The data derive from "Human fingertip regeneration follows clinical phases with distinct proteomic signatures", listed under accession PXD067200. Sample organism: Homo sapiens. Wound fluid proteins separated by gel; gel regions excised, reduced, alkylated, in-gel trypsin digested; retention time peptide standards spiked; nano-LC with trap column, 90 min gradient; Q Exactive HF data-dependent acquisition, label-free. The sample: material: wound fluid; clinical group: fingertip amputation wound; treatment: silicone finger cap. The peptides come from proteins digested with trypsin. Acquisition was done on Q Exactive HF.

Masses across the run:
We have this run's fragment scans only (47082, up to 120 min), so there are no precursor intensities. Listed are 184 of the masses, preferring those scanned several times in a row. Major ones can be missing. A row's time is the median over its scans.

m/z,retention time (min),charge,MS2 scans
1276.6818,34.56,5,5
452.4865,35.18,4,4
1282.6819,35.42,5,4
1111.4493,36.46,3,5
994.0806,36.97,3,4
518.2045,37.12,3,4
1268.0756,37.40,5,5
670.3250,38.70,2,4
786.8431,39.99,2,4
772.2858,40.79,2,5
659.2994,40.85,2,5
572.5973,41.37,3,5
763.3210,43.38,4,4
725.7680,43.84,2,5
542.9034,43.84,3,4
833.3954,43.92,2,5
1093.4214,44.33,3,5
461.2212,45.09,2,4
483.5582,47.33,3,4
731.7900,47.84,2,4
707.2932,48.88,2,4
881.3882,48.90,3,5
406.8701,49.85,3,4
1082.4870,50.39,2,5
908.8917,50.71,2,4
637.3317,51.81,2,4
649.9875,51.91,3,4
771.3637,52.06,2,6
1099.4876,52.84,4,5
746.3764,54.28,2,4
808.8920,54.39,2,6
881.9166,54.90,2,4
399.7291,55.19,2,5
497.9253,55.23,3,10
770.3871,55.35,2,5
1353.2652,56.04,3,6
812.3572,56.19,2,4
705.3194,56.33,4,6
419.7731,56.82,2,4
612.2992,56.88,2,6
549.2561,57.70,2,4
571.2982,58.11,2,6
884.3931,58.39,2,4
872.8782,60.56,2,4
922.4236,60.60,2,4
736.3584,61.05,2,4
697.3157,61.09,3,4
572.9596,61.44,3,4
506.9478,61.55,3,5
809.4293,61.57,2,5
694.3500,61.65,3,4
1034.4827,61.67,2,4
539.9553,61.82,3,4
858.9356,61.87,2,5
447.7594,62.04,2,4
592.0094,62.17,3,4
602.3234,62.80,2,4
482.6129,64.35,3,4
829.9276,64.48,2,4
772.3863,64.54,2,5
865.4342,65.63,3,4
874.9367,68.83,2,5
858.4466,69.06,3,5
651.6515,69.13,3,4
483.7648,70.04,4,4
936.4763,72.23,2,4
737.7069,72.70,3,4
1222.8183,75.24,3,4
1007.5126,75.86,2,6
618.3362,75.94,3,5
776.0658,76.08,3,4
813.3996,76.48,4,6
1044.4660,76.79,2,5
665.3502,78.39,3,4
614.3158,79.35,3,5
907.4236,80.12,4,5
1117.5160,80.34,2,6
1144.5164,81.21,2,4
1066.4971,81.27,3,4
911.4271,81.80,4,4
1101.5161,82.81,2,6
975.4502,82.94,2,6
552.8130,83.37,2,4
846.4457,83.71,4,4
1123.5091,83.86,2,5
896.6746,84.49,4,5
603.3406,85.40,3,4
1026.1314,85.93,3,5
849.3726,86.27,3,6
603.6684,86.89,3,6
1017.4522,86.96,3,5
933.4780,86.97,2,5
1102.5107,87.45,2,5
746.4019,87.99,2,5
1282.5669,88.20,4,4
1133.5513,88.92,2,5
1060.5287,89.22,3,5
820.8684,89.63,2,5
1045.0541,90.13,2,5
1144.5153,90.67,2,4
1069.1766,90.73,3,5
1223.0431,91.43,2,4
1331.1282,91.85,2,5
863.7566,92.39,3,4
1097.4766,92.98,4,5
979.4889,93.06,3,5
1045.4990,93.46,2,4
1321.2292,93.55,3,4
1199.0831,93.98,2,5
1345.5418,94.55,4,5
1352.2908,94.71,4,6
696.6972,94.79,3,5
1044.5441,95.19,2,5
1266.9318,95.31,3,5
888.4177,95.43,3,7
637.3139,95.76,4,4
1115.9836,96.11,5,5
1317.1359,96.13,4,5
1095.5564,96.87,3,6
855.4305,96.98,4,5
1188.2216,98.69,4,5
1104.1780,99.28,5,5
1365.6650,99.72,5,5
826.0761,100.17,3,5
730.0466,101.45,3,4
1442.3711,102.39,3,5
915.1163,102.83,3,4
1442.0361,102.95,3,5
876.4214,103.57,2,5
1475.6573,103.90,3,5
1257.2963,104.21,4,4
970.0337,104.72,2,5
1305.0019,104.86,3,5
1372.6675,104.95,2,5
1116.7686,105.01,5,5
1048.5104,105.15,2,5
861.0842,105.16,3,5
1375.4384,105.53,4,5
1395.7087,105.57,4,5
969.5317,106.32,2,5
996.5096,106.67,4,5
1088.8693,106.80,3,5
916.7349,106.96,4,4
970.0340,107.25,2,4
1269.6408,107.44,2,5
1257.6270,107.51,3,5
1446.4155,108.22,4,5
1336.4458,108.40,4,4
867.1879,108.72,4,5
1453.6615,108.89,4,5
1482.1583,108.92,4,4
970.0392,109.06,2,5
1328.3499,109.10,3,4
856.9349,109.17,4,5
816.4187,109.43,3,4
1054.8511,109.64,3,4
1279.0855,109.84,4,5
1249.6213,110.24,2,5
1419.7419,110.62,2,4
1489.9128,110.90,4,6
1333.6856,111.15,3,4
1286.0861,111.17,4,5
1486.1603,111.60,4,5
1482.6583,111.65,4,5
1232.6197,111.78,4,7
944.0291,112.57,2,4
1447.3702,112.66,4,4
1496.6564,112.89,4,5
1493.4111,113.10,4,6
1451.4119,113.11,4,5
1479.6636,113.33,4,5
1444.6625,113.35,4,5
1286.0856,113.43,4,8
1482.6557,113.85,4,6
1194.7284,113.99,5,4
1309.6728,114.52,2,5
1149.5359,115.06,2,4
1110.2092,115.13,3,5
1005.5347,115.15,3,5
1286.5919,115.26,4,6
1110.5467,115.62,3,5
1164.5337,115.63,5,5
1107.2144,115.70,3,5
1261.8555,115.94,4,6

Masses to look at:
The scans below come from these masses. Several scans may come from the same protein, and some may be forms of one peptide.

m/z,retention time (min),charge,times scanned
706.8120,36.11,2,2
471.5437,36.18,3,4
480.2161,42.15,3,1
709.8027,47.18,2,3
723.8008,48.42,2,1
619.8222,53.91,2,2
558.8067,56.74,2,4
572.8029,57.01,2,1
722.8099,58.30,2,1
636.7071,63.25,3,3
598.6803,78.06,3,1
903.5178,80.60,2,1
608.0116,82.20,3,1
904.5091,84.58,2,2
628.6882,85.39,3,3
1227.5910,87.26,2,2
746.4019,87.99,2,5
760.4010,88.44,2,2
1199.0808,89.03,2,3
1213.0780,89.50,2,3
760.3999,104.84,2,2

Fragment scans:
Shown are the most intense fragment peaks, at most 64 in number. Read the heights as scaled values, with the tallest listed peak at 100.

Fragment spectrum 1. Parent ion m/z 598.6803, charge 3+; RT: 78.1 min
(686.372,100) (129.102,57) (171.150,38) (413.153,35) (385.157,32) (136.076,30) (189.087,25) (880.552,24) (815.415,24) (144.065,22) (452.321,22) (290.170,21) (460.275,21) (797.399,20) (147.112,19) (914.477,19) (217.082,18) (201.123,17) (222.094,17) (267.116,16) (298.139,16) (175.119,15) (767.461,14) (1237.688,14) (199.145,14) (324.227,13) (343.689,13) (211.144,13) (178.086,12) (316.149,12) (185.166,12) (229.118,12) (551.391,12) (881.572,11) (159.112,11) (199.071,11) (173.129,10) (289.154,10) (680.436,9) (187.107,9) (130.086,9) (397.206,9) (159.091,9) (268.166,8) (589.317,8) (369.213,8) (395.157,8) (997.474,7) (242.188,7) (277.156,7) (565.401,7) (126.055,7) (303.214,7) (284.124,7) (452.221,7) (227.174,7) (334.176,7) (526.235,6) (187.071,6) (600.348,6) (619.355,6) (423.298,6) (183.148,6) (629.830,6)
Fragment ions:
y6 686.372
y1-H2O 129.102
a2 189.087
b8 880.552
y7 815.415
int IKPL 452.321
y2 290.170
y4 460.275
y7-H2O 797.399
y1 147.112
y8 914.477
b2 217.082
b3-H2O 298.139
b7 767.461
y11 1237.688
int PLL 324.227
y6(2+) 343.689
b3 316.149
b2-H2O 199.071
y1-NH3 130.086
int PEGL 397.206
y5 589.317
int PEG 284.124
y11(2+) 619.355
int PLLV 423.298
Ranked matches:
  DTVIKPLLVEPEGLE[Methyl]K (prob. 90%)
Protein: Alpha-2-macroglobulin (A2M, P01023)

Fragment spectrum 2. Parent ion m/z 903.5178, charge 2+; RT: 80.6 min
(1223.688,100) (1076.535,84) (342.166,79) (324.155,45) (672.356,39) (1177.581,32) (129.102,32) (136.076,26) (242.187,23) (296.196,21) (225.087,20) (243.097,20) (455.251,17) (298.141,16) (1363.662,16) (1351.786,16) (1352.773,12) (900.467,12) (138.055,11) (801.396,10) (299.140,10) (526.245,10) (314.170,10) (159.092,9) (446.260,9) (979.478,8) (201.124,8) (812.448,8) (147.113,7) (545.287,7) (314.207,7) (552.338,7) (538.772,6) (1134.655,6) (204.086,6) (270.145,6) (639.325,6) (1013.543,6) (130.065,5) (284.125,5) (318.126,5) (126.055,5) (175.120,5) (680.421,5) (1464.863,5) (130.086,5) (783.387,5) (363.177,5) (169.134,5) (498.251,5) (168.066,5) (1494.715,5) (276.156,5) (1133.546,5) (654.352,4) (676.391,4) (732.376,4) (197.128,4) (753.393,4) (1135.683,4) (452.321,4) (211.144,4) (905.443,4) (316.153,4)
Fragment ions:
y11 1223.688
b3 342.166
b3-H2O 324.155
y6 672.356
y1-H2O 129.102
int IK 242.187
int TVI-H2O 296.196
b2-H2O 225.087
b2 243.097
b4 455.251
y12 1351.786
y8 900.467
y7 801.396
a3 314.170
y4 446.260
int TV 201.124
y1 147.113
int TVI 314.207
int PLLVE 552.338
y9 1013.543
int PEG 284.125
y13 1464.863
y1-NH3 130.086
y7-H2O 783.387
y2 276.156
y6-H2O 654.352
y12(2+) 676.391
int IKPL 452.321
int PL 211.144
Ranked matches:
  [Delta:H(2)C(2)]-DTVIKPLLVEPEGLEK (prob. 85%)
Protein: Alpha-2-macroglobulin (A2M, P01023)

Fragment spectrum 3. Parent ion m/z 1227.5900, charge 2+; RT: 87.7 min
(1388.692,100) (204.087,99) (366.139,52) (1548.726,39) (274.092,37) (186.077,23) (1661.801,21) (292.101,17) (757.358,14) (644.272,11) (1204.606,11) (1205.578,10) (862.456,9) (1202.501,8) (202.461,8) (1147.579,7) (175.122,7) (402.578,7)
Fragment ions:
y13 1388.692
y14 1548.726
y15 1661.801
y11 1204.606
y7 862.456
y10 1147.579
Ranked matches:
  ETTFNSLLC[Carbamidomethyl]PSGGEVSEE[Carbamidomethyl]LSLK (prob. 15%)
  ETTFNSLLC[Carbamidomethyl]PSGGEVSE[Carbamidomethyl]ELSLK (prob. 15%)
The doubt is over which residue is modified.
Protein: Alpha-2-macroglobulin (A2M, P01023), if the peptide is right

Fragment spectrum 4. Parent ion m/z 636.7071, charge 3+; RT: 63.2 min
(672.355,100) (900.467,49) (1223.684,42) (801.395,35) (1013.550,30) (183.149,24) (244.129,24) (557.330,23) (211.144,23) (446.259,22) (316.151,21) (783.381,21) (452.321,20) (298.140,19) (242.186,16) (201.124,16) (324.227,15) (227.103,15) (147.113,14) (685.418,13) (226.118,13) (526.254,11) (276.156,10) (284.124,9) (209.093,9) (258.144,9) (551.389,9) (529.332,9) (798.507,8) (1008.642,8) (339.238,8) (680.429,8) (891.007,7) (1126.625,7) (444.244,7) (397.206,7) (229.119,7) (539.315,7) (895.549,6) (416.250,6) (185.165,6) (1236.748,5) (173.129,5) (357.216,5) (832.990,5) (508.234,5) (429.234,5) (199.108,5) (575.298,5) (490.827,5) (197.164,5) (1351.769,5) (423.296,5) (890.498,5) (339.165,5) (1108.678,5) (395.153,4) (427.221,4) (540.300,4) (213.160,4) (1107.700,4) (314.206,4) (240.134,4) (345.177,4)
Against scan 2, this peptide measures about 102.08 Da heavier. Recurring here: scan 2's y2, y4, y6, y7, y8, y9, y11 and y12. Shifted by that mass: that scan's b2 to 345.177 (b3 here), b3 to 444.244 (b4 here), b4 to 557.330 (b5 here).
Fragment ions:
y6 672.355
y8 900.467
y11 1223.684
y7 801.395
y9 1013.550
int PL-CO 183.149
b2 244.129
b5 557.330
int PL 211.144
y4 446.259
int DTV 316.151
y7-H2O 783.381
int IKPL 452.321
int DTV-H2O 298.140
int IK 242.186
int TV 201.124
int PLL 324.227
b2-NH3 227.103
y1 147.113
b6 685.418
b2-H2O 226.118
y2 276.156
int PEG 284.124
y2-H2O 258.144
a5 529.332
b9 1008.642
int IKP 339.238
y16(2+) M+1 891.007
y10 1126.625
b4 444.244
int PEGL 397.206
int VE 229.119
b5-H2O 539.315
b8 895.549
a4 416.250
int VI-CO 185.165
b11 1236.748
int TV-CO 173.129
y15(2+) 832.990
y4-NH3 429.234
y5 575.298
y12 1351.769
int PLLV 423.296
y16(2+) 890.498
b4-NH3 427.221
b5-NH3 540.300
int VI 213.160
b10 1107.700
int TVI 314.206
b3 345.177
Ranked matches:
  KDTVIKPLLVEPEGLEK (prob. 99%)
Protein: Alpha-2-macroglobulin (A2M, P01023)

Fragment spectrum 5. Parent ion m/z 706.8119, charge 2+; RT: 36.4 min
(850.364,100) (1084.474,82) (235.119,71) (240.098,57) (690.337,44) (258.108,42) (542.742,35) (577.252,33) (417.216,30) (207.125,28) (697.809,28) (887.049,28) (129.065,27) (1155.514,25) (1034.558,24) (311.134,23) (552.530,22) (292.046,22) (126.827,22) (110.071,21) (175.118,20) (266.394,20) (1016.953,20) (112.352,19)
Fragment ions:
y7 850.364
y9 1084.474
int PH 235.119
b2-H2O 240.098
y6 690.337
b2 258.108
y9(2+) 542.742
y5 577.252
y4 417.216
int PH-CO 207.125
p-H2O(2+) 697.809
y10 1155.514
b3-H2O 311.134
immonium H 110.071
y1 175.118
Ranked matches:
  EQAPHC[Carbamidomethyl]IC[Carbamidomethyl]ANGR (prob. 99%)
Protein: Alpha-2-macroglobulin (A2M, P01023)

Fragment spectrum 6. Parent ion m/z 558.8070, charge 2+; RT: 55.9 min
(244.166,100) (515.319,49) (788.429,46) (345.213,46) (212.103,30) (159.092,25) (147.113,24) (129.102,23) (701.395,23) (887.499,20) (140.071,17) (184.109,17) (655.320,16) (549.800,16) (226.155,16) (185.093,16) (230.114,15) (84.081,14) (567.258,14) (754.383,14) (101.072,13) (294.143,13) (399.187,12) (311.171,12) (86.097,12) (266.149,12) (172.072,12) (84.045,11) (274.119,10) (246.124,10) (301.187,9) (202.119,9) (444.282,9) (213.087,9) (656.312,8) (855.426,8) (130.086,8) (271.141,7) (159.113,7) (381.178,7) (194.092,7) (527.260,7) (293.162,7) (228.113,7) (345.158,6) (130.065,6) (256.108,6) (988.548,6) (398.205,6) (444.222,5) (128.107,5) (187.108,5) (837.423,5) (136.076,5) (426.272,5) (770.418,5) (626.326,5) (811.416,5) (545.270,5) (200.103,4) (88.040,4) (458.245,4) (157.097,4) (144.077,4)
Fragment ions:
y2 244.166
y5 515.319
y7 788.429
y3 345.213
b2-H2O 212.103
immonium W 159.092
y1 147.113
y1-H2O 129.102
y6 701.395
y8 887.499
b6-H2O 655.320
p-H2O(2+) 549.800
y2-H2O 226.155
b2 230.114
immonium K-NH3 84.081
b7-H2O 754.383
a1 101.072
b4-NH3 399.187
b3-H2O 311.171
immonium Q-NH3 84.045
int SW 274.119
int SW-CO 246.124
a3 301.187
a2 202.119
y4 444.282
b2-NH3 213.087
y1-NH3 130.086
int VS-CO 159.113
int SWA 345.158
int SW-H2O 256.108
y9 988.548
b4-H2O 398.205
int VSWA 444.222
int VS 187.108
y4-H2O 426.272
y7-H2O 770.418
Ranked matches:
  QTVSWAVTPK (prob. 99%)
Protein: Alpha-2-macroglobulin (A2M, P01023)

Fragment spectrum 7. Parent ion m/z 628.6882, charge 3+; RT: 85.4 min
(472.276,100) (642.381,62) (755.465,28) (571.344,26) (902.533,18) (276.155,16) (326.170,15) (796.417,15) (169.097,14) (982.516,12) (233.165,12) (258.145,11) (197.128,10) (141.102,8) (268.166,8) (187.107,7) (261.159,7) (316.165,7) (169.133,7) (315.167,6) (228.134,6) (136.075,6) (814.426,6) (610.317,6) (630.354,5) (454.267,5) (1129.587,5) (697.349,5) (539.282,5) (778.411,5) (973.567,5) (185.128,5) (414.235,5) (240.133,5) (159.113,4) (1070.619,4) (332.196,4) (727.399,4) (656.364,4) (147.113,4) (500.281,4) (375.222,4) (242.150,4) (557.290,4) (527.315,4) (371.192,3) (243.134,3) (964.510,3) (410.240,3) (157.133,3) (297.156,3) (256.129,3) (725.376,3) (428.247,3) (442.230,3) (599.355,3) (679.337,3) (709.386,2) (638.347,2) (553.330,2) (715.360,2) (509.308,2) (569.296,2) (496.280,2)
Fragment ions:
y4 472.276
y6 642.381
y7 755.465
y5 571.344
y8 902.533
y2 276.155
int PVE 326.170
b8-H2O 796.417
b2-H2O 169.097
b10 982.516
int FL-CO 233.165
y2-H2O 258.145
int VP 197.128
b3-H2O 268.166
b2 187.107
int FL 261.159
int PAF 316.165
int VP-CO 169.133
int SVQ 315.167
int VQ 228.134
b8 814.426
y4-H2O 454.267
b11 1129.587
y9 973.567
int LA 185.128
b4 414.235
a2 159.113
y10 1070.619
int AFL 332.196
b7 727.399
b6 656.364
y1 147.113
y3 375.222
int QL 242.150
b5 527.315
int QLE 371.192
int LE 243.134
b10-H2O 964.510
int LA-CO 157.133
int SVQ-H2O 297.156
int ASP 256.129
int SVQL 428.247
int QLEA 442.230
int PAFLAV 599.355
b7-H2O 709.386
b6-H2O 638.347
y5-H2O 553.330
b5-H2O 509.308
Ranked matches:
  VSVQLEASPAFLAVPVEK (prob. 99%)
Protein: Alpha-2-macroglobulin (A2M, P01023)

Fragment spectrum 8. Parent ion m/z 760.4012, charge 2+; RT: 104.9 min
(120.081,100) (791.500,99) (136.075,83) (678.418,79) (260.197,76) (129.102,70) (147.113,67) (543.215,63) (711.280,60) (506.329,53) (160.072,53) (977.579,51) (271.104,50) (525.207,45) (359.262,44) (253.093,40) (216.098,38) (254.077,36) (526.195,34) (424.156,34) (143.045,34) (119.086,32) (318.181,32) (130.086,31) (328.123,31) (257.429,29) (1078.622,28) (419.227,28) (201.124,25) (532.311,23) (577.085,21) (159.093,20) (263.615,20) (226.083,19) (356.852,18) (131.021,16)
Fragment ions:
immonium F 120.081
y7 791.500
y6 678.418
y2 260.197
y1-H2O 129.102
y1 147.113
b5 543.215
b6-H2O 711.280
y4 506.329
y8 977.579
b2 271.104
b5-H2O 525.207
y3 359.262
b2-H2O 253.093
int NT 216.098
b2-NH3 254.077
b5-NH3 526.195
b4-H2O 424.156
b1 143.045
int AFV 318.181
y1-NH3 130.086
b3 328.123
y9 1078.622
int TAFV 419.227
immonium W 159.093
Ranked matches:
  [Formyl]-NQGNTWLTAFVLK (prob. 90%)
Protein: Alpha-2-macroglobulin (A2M, P01023) (or a close relative)

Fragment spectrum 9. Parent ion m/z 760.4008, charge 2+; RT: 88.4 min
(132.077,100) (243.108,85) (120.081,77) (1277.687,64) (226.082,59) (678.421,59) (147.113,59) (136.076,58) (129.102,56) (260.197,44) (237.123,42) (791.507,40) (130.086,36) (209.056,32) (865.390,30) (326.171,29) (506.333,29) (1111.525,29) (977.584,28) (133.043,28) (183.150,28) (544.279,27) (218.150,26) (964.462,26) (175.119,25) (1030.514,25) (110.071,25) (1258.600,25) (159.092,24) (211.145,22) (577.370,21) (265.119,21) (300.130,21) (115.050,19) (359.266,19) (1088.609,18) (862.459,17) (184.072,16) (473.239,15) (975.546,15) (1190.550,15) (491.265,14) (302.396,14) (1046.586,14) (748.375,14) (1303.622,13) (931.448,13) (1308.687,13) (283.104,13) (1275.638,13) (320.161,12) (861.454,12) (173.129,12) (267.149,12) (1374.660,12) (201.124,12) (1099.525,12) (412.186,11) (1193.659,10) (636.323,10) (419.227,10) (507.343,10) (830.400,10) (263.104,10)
Same precursor as scan 8, but 17 min earlier. A modification may sit on another residue here, which would move the fragments between the two sites. Recurring here: that scan's y1, y2, y3, y4, y6, y7 and y8.
Fragment ions:
b2 243.108
immonium F 120.081
y11 1277.687
b2-NH3 226.082
y6 678.421
y1 147.113
y1-H2O 129.102
y2 260.197
y7 791.507
y1-NH3 130.086
y4 506.333
y8 977.584
immonium W 159.092
y5 577.370
b3 300.130
y3 359.266
y9-H2O 1088.609
b3-NH3 283.104
int TAF 320.161
int TAFV 419.227
Ranked matches:
  NQGNT[Formyl]WLTAFVLK (prob. 90%)
Protein: Alpha-2-macroglobulin (A2M, P01023) (or a close relative)

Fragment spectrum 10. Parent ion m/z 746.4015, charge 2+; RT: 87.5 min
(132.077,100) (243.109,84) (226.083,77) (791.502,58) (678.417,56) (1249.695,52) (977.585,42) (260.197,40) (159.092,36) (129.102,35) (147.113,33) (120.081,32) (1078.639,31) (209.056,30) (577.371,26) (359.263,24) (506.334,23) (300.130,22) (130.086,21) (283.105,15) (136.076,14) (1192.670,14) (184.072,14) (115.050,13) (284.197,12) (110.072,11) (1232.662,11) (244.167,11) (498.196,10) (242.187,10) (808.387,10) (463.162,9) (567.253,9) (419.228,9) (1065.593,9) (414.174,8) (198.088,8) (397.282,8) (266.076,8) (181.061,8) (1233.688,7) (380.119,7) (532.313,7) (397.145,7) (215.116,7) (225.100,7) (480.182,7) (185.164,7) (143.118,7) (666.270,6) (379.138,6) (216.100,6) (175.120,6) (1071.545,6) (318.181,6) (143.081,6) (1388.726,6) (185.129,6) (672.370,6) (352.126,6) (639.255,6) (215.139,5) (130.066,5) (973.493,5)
Compared with scan 9, the neutral mass is about 28.00 Da lighter. The peaks in common include scan 9's y1, y2, y3, y4, y5, y6, y7 and y8. Moved by the same mass: scan 9's y11 to 1249.695.
Fragment ions:
b2 243.109
b2-NH3 226.083
y7 791.502
y6 678.417
y11 1249.695
y8 977.585
y2 260.197
immonium W 159.092
y1-H2O 129.102
y1 147.113
immonium F 120.081
y9 1078.639
y5 577.371
y3 359.263
y4 506.334
b3 300.130
y1-NH3 130.086
b3-NH3 283.105
y10 1192.670
y11-NH3 1232.662
b5-NH3 498.196
y2-H2O 242.187
int TAFV 419.228
b4 414.174
int NT-H2O 198.088
b4-NH3 397.145
a2 215.116
b2-H2O 225.100
int NT 216.100
int AFV 318.181
int LT 215.139
Ranked matches:
  NQGNTWLTAFVLK (prob. 99%)
Protein: Alpha-2-macroglobulin (A2M, P01023) (or a close relative)

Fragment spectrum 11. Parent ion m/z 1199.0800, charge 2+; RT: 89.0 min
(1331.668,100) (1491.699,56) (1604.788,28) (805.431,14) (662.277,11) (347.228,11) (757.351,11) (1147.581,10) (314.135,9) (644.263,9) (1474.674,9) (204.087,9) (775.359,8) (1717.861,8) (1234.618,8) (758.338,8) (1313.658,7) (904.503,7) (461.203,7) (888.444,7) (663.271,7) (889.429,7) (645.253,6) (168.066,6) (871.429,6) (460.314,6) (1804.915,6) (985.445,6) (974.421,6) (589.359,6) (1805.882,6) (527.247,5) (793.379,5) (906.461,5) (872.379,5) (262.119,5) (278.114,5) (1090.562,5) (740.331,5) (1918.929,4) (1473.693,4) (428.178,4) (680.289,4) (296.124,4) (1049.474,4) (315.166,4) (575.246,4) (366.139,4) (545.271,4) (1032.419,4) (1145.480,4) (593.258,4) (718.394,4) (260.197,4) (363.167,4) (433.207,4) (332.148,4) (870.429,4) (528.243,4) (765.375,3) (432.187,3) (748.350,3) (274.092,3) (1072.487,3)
Fragment ions:
y13 1331.668
y14 1491.699
y15 1604.788
y7 805.431
b6-H2O 662.277
y3 347.228
y11 1147.581
b3-H2O 314.135
y14-NH3 1474.674
b7-H2O 775.359
y16 1717.861
y12 1234.618
y13-H2O 1313.658
y8 904.503
b4-H2O 461.203
b8-H2O 888.444
b6-NH3 663.271
b8-NH3 889.429
y4 460.314
y17 1804.915
y5 589.359
int PSGGEV 527.247
b7 793.379
b8 906.461
int FN 262.119
y10 1090.562
y18 1918.929
y14-H2O 1473.693
int PSGGE 428.178
b6 680.289
b9-NH3 1049.474
int NSL 315.166
b5-H2O 575.246
b5 593.258
y6 718.394
y2 260.197
int TFN 363.167
b3 332.148
a7 765.375
Ranked matches:
  ETTFNSLLC[Carbamidomethyl]PSGGEVSEELSLK (prob. 99%)
Protein: Alpha-2-macroglobulin (A2M, P01023)

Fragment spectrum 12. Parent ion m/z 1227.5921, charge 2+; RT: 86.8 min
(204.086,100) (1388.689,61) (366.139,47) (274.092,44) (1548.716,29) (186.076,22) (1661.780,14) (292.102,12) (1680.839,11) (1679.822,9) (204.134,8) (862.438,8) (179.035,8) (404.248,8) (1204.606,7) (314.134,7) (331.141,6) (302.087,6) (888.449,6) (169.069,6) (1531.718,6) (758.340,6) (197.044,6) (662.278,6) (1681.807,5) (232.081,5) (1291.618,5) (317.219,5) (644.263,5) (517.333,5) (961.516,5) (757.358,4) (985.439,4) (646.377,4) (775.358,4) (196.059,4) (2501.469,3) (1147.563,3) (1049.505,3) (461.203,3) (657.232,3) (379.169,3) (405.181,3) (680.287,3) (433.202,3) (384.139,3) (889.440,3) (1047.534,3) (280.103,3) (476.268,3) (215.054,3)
Fragment ions: nothing assigned
Ranked matches: no confident match

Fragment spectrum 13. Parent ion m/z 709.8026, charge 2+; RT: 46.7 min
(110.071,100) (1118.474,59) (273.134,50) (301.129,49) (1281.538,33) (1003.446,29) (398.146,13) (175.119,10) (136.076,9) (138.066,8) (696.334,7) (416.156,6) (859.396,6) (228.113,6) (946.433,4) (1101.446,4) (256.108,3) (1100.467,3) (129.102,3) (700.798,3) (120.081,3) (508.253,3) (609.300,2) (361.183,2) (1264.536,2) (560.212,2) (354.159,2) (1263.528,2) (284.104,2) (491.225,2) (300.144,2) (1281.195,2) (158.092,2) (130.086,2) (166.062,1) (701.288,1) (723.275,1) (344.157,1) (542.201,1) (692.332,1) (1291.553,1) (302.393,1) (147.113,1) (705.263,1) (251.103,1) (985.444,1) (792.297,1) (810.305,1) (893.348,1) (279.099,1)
Fragment ions:
immonium H 110.071
y10 1118.474
a2 273.134
b2 301.129
y11 1281.538
y9 1003.446
b3-H2O 398.146
y1 175.119
immonium Y 136.076
y6 696.334
b3 416.156
y7 859.396
y8 946.433
y10-NH3 1101.446
y10-H2O 1100.467
p-H2O(2+) 700.798
immonium F 120.081
y4 508.253
y5 609.300
y3 361.183
y11-H2O M+1 1264.536
b5 560.212
y11-H2O 1263.528
y4-NH3 491.225
y1-NH3 158.092
p-NH3(2+) 701.288
b6 723.275
y3-NH3 344.157
b5-H2O 542.201
b6-H2O 705.263
int SY 251.103
y9-H2O 985.444
b7-H2O 792.297
b7 810.305
b8-H2O 893.348
int YD 279.099
Ranked matches:
  HYDGSYSTFGER (prob. 99%)
Protein: Alpha-2-macroglobulin (A2M, P01023)

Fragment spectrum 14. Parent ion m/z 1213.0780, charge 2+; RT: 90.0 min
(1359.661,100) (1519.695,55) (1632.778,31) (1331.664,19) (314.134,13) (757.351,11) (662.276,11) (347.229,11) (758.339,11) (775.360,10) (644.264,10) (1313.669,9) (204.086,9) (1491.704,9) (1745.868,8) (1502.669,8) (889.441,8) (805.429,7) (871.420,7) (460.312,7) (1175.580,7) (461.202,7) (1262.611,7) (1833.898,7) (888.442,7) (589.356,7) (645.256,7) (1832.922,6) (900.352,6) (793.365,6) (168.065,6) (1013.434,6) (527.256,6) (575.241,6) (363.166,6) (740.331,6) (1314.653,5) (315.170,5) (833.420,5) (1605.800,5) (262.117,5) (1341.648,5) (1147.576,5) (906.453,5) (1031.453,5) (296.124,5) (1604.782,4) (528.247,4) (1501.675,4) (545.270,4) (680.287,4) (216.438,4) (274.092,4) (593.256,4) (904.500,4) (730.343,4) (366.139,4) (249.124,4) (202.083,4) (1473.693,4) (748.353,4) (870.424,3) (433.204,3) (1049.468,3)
Relative to scan 11, this peptide measures about 28.00 Da heavier. Shared peaks include scan 11's b7, b8, y3, y4, y5, y7, y8 and y11. Shifted by that mass: that scan's y12 to 1262.611, y13 to 1359.661, y14 to 1519.695, y15 to 1632.778, y16 to 1745.868.
Fragment ions:
y13 1359.661
y14 1519.695
y15 1632.778
b3-H2O 314.134
b6-H2O 662.276
y3 347.229
b7-H2O 775.360
y16 1745.868
y14-NH3 1502.669
y7 805.429
y4 460.312
b4-H2O 461.202
y12 1262.611
b8-H2O 888.442
y5 589.356
b7 793.365
b5-H2O 575.241
int TFN 363.166
int FN 262.117
y13-H2O 1341.648
y11 1147.576
b8 906.453
y14-H2O 1501.675
b6 680.287
b5 593.256
y8 904.500
int TF 249.124
int NS 202.083
b9-NH3 1049.468
Ranked matches:
  ETTFNSLLC[Carbamidomethyl]PS[Formyl]GGEVSEELSLK (prob. 75%)
  ETTFNSLLC[Carbamidomethyl]PSGGEVS[Formyl]EELSLK (prob. 5%)
The doubt is over which residue is modified.
Protein: Alpha-2-macroglobulin (A2M, P01023), if the peptide is right

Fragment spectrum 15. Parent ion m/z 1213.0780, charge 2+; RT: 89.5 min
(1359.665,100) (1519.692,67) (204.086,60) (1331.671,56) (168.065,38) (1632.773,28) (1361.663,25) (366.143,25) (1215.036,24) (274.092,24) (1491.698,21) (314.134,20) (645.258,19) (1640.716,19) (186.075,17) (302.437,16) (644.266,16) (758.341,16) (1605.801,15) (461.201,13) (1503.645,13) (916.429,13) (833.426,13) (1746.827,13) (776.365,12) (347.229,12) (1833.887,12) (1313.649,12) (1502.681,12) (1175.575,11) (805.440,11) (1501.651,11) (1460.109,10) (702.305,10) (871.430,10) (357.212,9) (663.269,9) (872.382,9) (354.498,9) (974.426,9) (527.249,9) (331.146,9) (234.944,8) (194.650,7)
Fragment ions:
y13 1359.665
y14 1519.692
y15 1632.773
b3-H2O 314.134
b4-H2O 461.201
y7 833.426
y3 347.229
y14-NH3 1502.681
y11 1175.575
b6-NH3 663.269
int PSGGEV 527.249
Ranked matches:
  ETTFNSLLC[Carbamidomethyl]PSGGEVS[Formyl]EELSLK (prob. 35%)
Protein: Alpha-2-macroglobulin (A2M, P01023), if the peptide is right

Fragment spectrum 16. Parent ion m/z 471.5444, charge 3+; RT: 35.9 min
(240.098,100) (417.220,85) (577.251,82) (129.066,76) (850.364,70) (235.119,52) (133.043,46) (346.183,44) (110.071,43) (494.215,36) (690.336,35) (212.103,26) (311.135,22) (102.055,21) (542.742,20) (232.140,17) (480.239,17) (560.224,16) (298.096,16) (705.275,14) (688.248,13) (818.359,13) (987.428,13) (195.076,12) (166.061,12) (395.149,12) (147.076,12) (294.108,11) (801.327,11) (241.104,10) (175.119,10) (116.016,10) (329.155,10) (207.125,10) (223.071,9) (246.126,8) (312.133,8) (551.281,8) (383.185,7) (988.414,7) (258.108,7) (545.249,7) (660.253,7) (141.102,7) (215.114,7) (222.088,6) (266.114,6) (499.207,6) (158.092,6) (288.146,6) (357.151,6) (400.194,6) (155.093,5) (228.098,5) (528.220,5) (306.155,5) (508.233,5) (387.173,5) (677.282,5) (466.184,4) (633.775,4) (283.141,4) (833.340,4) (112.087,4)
Same neutral mass as scan 5, in a different charge state and at about the same time. Recurring here: that scan's b2, y1, y4, y5, y6, y7 and y9(2+).
Fragment ions:
b2-H2O 240.098
y4 417.220
y5 577.251
y7 850.364
int PH 235.119
immonium C(cam) 133.043
y3 346.183
immonium H 110.071
y8(2+) 494.215
y6 690.336
b3-H2O 311.135
a1 102.055
y9(2+) 542.742
y2 232.140
y5-NH3 560.224
int HC[Carbamidomethyl] 298.096
b6-H2O 705.275
b7-H2O 818.359
y8 987.428
int PHC[Carbamidomethyl] 395.149
y1 175.119
y3-NH3 329.155
int PH-CO 207.125
b2 258.108
b5-H2O 545.249
y2-NH3 215.114
y1-NH3 158.092
y4-NH3 400.194
int APH 306.155
int PHC[Carbamidomethyl]I 508.233
int APHC[Carbamidomethyl] 466.184
y11-NH3(2+) 633.775
y7-NH3 833.340
immonium R-NH3 112.087
Ranked matches:
  EQAPHC[Carbamidomethyl]IC[Carbamidomethyl]ANGR (prob. 99%)
Protein: Alpha-2-macroglobulin (A2M, P01023)

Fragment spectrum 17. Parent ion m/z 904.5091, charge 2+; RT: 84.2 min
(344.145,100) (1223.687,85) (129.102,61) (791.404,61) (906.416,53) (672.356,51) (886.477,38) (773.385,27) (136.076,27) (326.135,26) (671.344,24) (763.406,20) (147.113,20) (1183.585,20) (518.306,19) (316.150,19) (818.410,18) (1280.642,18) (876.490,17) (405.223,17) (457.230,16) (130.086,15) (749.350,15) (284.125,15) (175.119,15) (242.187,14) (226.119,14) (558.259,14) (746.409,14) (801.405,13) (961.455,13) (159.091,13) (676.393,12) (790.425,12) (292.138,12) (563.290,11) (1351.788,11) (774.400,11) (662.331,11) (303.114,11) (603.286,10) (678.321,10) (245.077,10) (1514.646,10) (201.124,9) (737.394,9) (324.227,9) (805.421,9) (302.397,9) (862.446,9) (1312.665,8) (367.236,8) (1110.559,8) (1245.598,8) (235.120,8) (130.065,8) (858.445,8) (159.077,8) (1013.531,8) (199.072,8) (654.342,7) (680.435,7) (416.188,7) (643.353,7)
Fragment ions:
b3 344.145
y11 1223.687
y1-H2O 129.102
y6 672.356
b3-H2O 326.135
y1 147.113
a3 316.150
b4 457.230
y1-NH3 130.086
int PEG 284.125
y7 801.405
y12(2+) 676.393
y12 1351.788
b2 245.077
int PLL 324.227
y6-H2O 654.342
Ranked matches:
  DT[Formyl]VIKPLLVEPEGLEK (prob. 25%)
  [Formyl]-DTVIKPLLVEPEGLEK (prob. 15%)
The doubt is over which residue is modified.
Protein: Alpha-2-macroglobulin (A2M, P01023), if the peptide is right

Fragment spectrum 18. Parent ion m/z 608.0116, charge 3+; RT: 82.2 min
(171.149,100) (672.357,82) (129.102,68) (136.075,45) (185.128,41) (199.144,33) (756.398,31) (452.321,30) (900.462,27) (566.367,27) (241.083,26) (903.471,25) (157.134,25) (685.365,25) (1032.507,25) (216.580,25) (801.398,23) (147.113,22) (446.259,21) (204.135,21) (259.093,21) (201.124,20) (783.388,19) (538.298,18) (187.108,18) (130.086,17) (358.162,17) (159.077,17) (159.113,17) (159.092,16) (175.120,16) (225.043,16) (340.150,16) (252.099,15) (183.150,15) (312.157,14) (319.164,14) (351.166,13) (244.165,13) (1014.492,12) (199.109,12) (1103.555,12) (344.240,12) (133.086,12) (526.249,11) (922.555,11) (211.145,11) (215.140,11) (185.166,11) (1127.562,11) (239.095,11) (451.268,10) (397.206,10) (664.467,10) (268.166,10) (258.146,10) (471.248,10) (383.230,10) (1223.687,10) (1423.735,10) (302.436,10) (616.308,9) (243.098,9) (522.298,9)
Relative to scan 2, this peptide measures about 15.99 Da heavier. Shared peaks include scan 2's y1, y4, y6, y7, y8 and y11. Shifted by that mass: scan 2's b2 to 259.093, b3 to 358.162, b4 to 471.248.
Fragment ions:
y6 672.357
y1-H2O 129.102
int IKPL 452.321
y8 900.462
b2-H2O 241.083
y7 801.398
y1 147.113
y4 446.259
b2 259.093
y7-H2O 783.388
y1-NH3 130.086
b3 358.162
b3-H2O 340.150
int PEGLE 526.249
b8 922.555
int PEGL 397.206
y2-H2O 258.146
b4 471.248
y11 1223.687
Ranked matches:
  [Acetyl]-DTVIKPLLVEPEGLEK (prob. 85%)
Protein: Alpha-2-macroglobulin (A2M, P01023)

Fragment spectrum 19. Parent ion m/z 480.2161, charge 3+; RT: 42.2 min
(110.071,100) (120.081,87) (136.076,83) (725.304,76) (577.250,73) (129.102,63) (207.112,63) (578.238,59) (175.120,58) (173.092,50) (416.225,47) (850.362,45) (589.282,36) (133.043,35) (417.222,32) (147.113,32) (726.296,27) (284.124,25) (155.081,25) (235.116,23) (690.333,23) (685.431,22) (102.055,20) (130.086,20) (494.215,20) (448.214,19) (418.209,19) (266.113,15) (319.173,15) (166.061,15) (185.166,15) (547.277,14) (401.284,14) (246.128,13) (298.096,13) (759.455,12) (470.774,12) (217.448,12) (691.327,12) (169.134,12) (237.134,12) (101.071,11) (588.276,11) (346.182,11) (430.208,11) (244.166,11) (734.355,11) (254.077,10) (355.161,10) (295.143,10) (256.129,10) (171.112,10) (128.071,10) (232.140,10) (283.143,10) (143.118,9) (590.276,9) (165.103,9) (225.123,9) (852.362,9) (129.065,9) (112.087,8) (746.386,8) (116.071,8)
Against scan 16, the neutral mass is about 26.02 Da heavier. Shared peaks include that scan's y1, y2, y3, y4, y5, y6, y7 and y8(2+). Moved by the same mass: scan 16's b2 to 284.124.
Fragment ions:
immonium H 110.071
y5 577.250
y1 175.120
y7 850.362
immonium C(cam) 133.043
y4 417.222
b2 284.124
y6 690.333
immonium E 102.055
y8(2+) 494.215
b2-H2O 266.113
immonium Q 101.071
y3 346.182
b3 355.161
b5(2+) 295.143
a2 256.129
a1 128.071
y2 232.140
immonium R-NH3 112.087
Ranked matches:
  [Delta:H(2)C(2)]-EQAPHC[Carbamidomethyl]IC[Carbamidomethyl]ANGR (prob. 85%)
Protein: Alpha-2-macroglobulin (A2M, P01023)

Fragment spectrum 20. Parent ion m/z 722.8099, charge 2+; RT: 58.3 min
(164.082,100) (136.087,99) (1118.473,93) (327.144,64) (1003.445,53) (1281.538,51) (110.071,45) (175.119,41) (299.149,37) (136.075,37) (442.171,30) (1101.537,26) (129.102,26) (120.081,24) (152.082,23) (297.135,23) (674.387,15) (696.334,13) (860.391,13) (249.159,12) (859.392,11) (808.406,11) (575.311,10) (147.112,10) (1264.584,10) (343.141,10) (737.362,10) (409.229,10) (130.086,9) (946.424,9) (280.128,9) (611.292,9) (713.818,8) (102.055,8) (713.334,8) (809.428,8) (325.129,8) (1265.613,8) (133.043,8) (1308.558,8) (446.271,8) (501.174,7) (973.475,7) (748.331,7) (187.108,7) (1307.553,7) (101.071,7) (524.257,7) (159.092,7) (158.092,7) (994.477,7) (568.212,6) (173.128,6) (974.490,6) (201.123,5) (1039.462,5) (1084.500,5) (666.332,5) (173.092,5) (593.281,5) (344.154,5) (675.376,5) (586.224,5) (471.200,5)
Against scan 13, the neutral mass is about 26.01 Da heavier. Shared peaks include that scan's y1, y6, y7, y8, y9, y10 and y11. Shifted by that mass: that scan's b2 to 327.144, b3 to 442.171, b5 to 586.224.
Fragment ions:
b1 164.082
a1 136.087
y10 1118.473
b2 327.144
y9 1003.445
y11 1281.538
immonium H 110.071
y1 175.119
a2 299.149
immonium Y 136.075
b3 442.171
immonium F 120.081
y6 696.334
y7 859.392
y8 946.424
immonium E 102.055
y1-NH3 158.092
b5-H2O 568.212
y3-NH3 344.154
b5 586.224
Ranked matches:
  [Delta:H(2)C(2)]-HYDGSYSTFGER (prob. 85%)
Protein: Alpha-2-macroglobulin (A2M, P01023)

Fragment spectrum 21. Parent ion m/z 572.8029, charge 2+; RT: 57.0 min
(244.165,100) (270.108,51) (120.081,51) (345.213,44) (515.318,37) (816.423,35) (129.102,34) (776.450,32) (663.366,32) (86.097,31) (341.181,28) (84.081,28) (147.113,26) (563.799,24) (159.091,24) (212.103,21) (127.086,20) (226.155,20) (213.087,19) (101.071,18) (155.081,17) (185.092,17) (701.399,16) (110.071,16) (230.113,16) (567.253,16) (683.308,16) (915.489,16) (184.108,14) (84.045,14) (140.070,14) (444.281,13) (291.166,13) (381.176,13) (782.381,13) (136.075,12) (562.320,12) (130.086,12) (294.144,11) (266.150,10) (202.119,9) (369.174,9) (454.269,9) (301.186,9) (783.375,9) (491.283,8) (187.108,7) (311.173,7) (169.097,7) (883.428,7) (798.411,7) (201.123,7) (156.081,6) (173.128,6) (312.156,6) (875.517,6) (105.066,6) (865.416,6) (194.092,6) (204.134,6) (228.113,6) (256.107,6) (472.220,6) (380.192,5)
Against scan 6, this peptide measures about 27.99 Da heavier. Recurring here: that scan's b2, y1, y2, y3, y4, y5 and y6. Moved by the same mass: that scan's y7 to 816.423, y8 to 915.489.
Fragment ions:
y2 244.165
y3 345.213
y5 515.318
y7 816.423
y1-H2O 129.102
immonium K-NH3 84.081
y1 147.113
p-H2O(2+) 563.799
immonium W 159.091
b2-H2O 212.103
y2-H2O 226.155
b2-NH3 213.087
a1 101.071
y6 701.399
b2 230.113
b6-H2O 683.308
y8 915.489
immonium Q-NH3 84.045
y4 444.281
b7-H2O 782.381
y1-NH3 130.086
a2 202.119
a3 301.186
b3-H2O 311.173
b8-H2O 883.428
y7-H2O 798.411
int TV 201.123
int TV-CO 173.128
b3-NH3 312.156
int VS[Formyl]WA 472.220
Ranked matches:
  QTVS[Formyl]WAVTPK (prob. 90%)
Protein: Alpha-2-macroglobulin (A2M, P01023)

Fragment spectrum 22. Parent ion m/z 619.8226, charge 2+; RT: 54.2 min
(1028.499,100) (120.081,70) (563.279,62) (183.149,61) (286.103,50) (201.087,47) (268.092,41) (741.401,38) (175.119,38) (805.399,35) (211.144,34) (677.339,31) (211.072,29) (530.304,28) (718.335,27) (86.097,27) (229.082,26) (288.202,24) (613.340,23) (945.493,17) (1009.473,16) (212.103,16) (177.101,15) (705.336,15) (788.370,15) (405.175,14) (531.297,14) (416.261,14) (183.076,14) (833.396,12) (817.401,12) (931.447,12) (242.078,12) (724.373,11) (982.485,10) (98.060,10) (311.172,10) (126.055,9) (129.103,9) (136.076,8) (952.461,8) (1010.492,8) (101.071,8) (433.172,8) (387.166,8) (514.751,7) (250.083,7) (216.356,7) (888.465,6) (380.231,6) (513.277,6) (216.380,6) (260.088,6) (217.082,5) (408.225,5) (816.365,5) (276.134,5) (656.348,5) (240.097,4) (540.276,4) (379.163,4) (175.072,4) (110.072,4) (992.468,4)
Fragment ions:
y9 1028.499
y10(2+) 563.279
a2 183.149
y1 175.119
b2 211.144
y6 718.335
immonium L/I 86.097
y7 817.401
y8 931.447
int PNV 311.172
y9-H2O 1010.492
y9(2+) 514.751
int PPNV 408.225
Ranked matches:
  LPPNVVEES[Formyl]AR (prob. 80%)
Protein: Alpha-2-macroglobulin (A2M, P01023), if the peptide is right

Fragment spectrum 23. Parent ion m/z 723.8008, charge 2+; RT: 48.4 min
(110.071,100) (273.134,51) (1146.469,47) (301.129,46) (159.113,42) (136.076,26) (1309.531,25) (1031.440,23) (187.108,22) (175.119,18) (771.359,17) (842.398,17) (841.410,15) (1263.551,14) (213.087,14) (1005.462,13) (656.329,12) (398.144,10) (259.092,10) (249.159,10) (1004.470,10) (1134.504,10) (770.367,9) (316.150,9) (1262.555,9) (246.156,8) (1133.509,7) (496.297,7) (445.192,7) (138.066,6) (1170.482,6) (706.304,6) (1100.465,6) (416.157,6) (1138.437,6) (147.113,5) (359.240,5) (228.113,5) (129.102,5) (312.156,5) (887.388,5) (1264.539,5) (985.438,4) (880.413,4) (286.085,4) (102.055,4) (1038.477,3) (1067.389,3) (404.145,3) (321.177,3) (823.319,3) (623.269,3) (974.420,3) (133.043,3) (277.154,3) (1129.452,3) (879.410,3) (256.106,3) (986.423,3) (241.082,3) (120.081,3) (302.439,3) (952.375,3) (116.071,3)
Against scan 13, this peptide measures about 28.00 Da heavier. The peaks in common include scan 13's b2, b3 and y1. Shifted by that mass: scan 13's y7 to 887.388, y8 to 974.420, y9 to 1031.440, y10 to 1146.469, y11 to 1309.531.
Fragment ions:
immonium H 110.071
a2 273.134
y10 1146.469
b2 301.129
immonium Y 136.076
y11 1309.531
y9 1031.440
y1 175.119
b3-H2O 398.144
b3 416.157
y7 887.388
immonium E 102.055
y8 974.420
y10-NH3 1129.452
immonium F 120.081
Ranked matches:
  HYDGSYS[Formyl]TFGER (prob. 50%)
  HYDGSYST[Formyl]FGER (prob. 35%)
The doubt is over which residue is modified.
Protein: Alpha-2-macroglobulin (A2M, P01023)

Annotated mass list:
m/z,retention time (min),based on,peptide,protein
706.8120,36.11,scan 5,EQAPHC[Carbamidomethyl]IC[Carbamidomethyl]ANGR,A2M
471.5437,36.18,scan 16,EQAPHC[Carbamidomethyl]IC[Carbamidomethyl]ANGR,A2M
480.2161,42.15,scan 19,[Delta:H(2)C(2)]-EQAPHC[Carbamidomethyl]IC[Carbamidomethyl]ANGR,A2M
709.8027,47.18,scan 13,HYDGSYSTFGER,A2M
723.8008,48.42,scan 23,HYDGSYS[Formyl]TFGER (site uncertain),A2M
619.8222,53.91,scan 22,LPPNVVEES[Formyl]AR (uncertain),"A2M, if the peptide is right"
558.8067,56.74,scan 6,QTVSWAVTPK,A2M
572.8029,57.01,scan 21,QTVS[Formyl]WAVTPK,A2M
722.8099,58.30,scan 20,[Delta:H(2)C(2)]-HYDGSYSTFGER,A2M
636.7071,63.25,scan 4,KDTVIKPLLVEPEGLEK,A2M
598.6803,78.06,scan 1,DTVIKPLLVEPEGLE[Methyl]K,A2M
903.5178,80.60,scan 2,[Delta:H(2)C(2)]-DTVIKPLLVEPEGLEK,A2M
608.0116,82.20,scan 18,[Acetyl]-DTVIKPLLVEPEGLEK,A2M
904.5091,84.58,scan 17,DT[Formyl]VIKPLLVEPEGLEK (only a guess),"A2M, if the peptide is right"
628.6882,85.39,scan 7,VSVQLEASPAFLAVPVEK,A2M
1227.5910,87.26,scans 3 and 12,ETTFNSLLC[Carbamidomethyl]PSGGEVSEE[Carbamidomethyl]LSLK (only a guess),"A2M, if the peptide is right"
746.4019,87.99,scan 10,NQGNTWLTAFVLK,A2M (or a close relative)
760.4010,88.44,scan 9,NQGNT[Formyl]WLTAFVLK,A2M (or a close relative)
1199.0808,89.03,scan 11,ETTFNSLLC[Carbamidomethyl]PSGGEVSEELSLK,A2M
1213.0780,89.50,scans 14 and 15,ETTFNSLLC[Carbamidomethyl]PS[Formyl]GGEVSEELSLK (uncertain),"A2M, if the peptide is right"
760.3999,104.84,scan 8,[Formyl]-NQGNTWLTAFVLK,A2M (or a close relative)

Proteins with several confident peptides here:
- Scans 1, 2, 4, 5, 6, 7, 8, 9, 10, 11, 13, 16, 18, 19, 20, 21 and 23: 8 peptides of Alpha-2-macroglobulin (A2M, P01023). These scans cover residues 824-863, 896-934, 1020-1031 and 1035-1047 of its 1474 residues. 1 of the peptides could also come from a close relative. Scans 3, 14, 15, 17 and 22 may belong here too.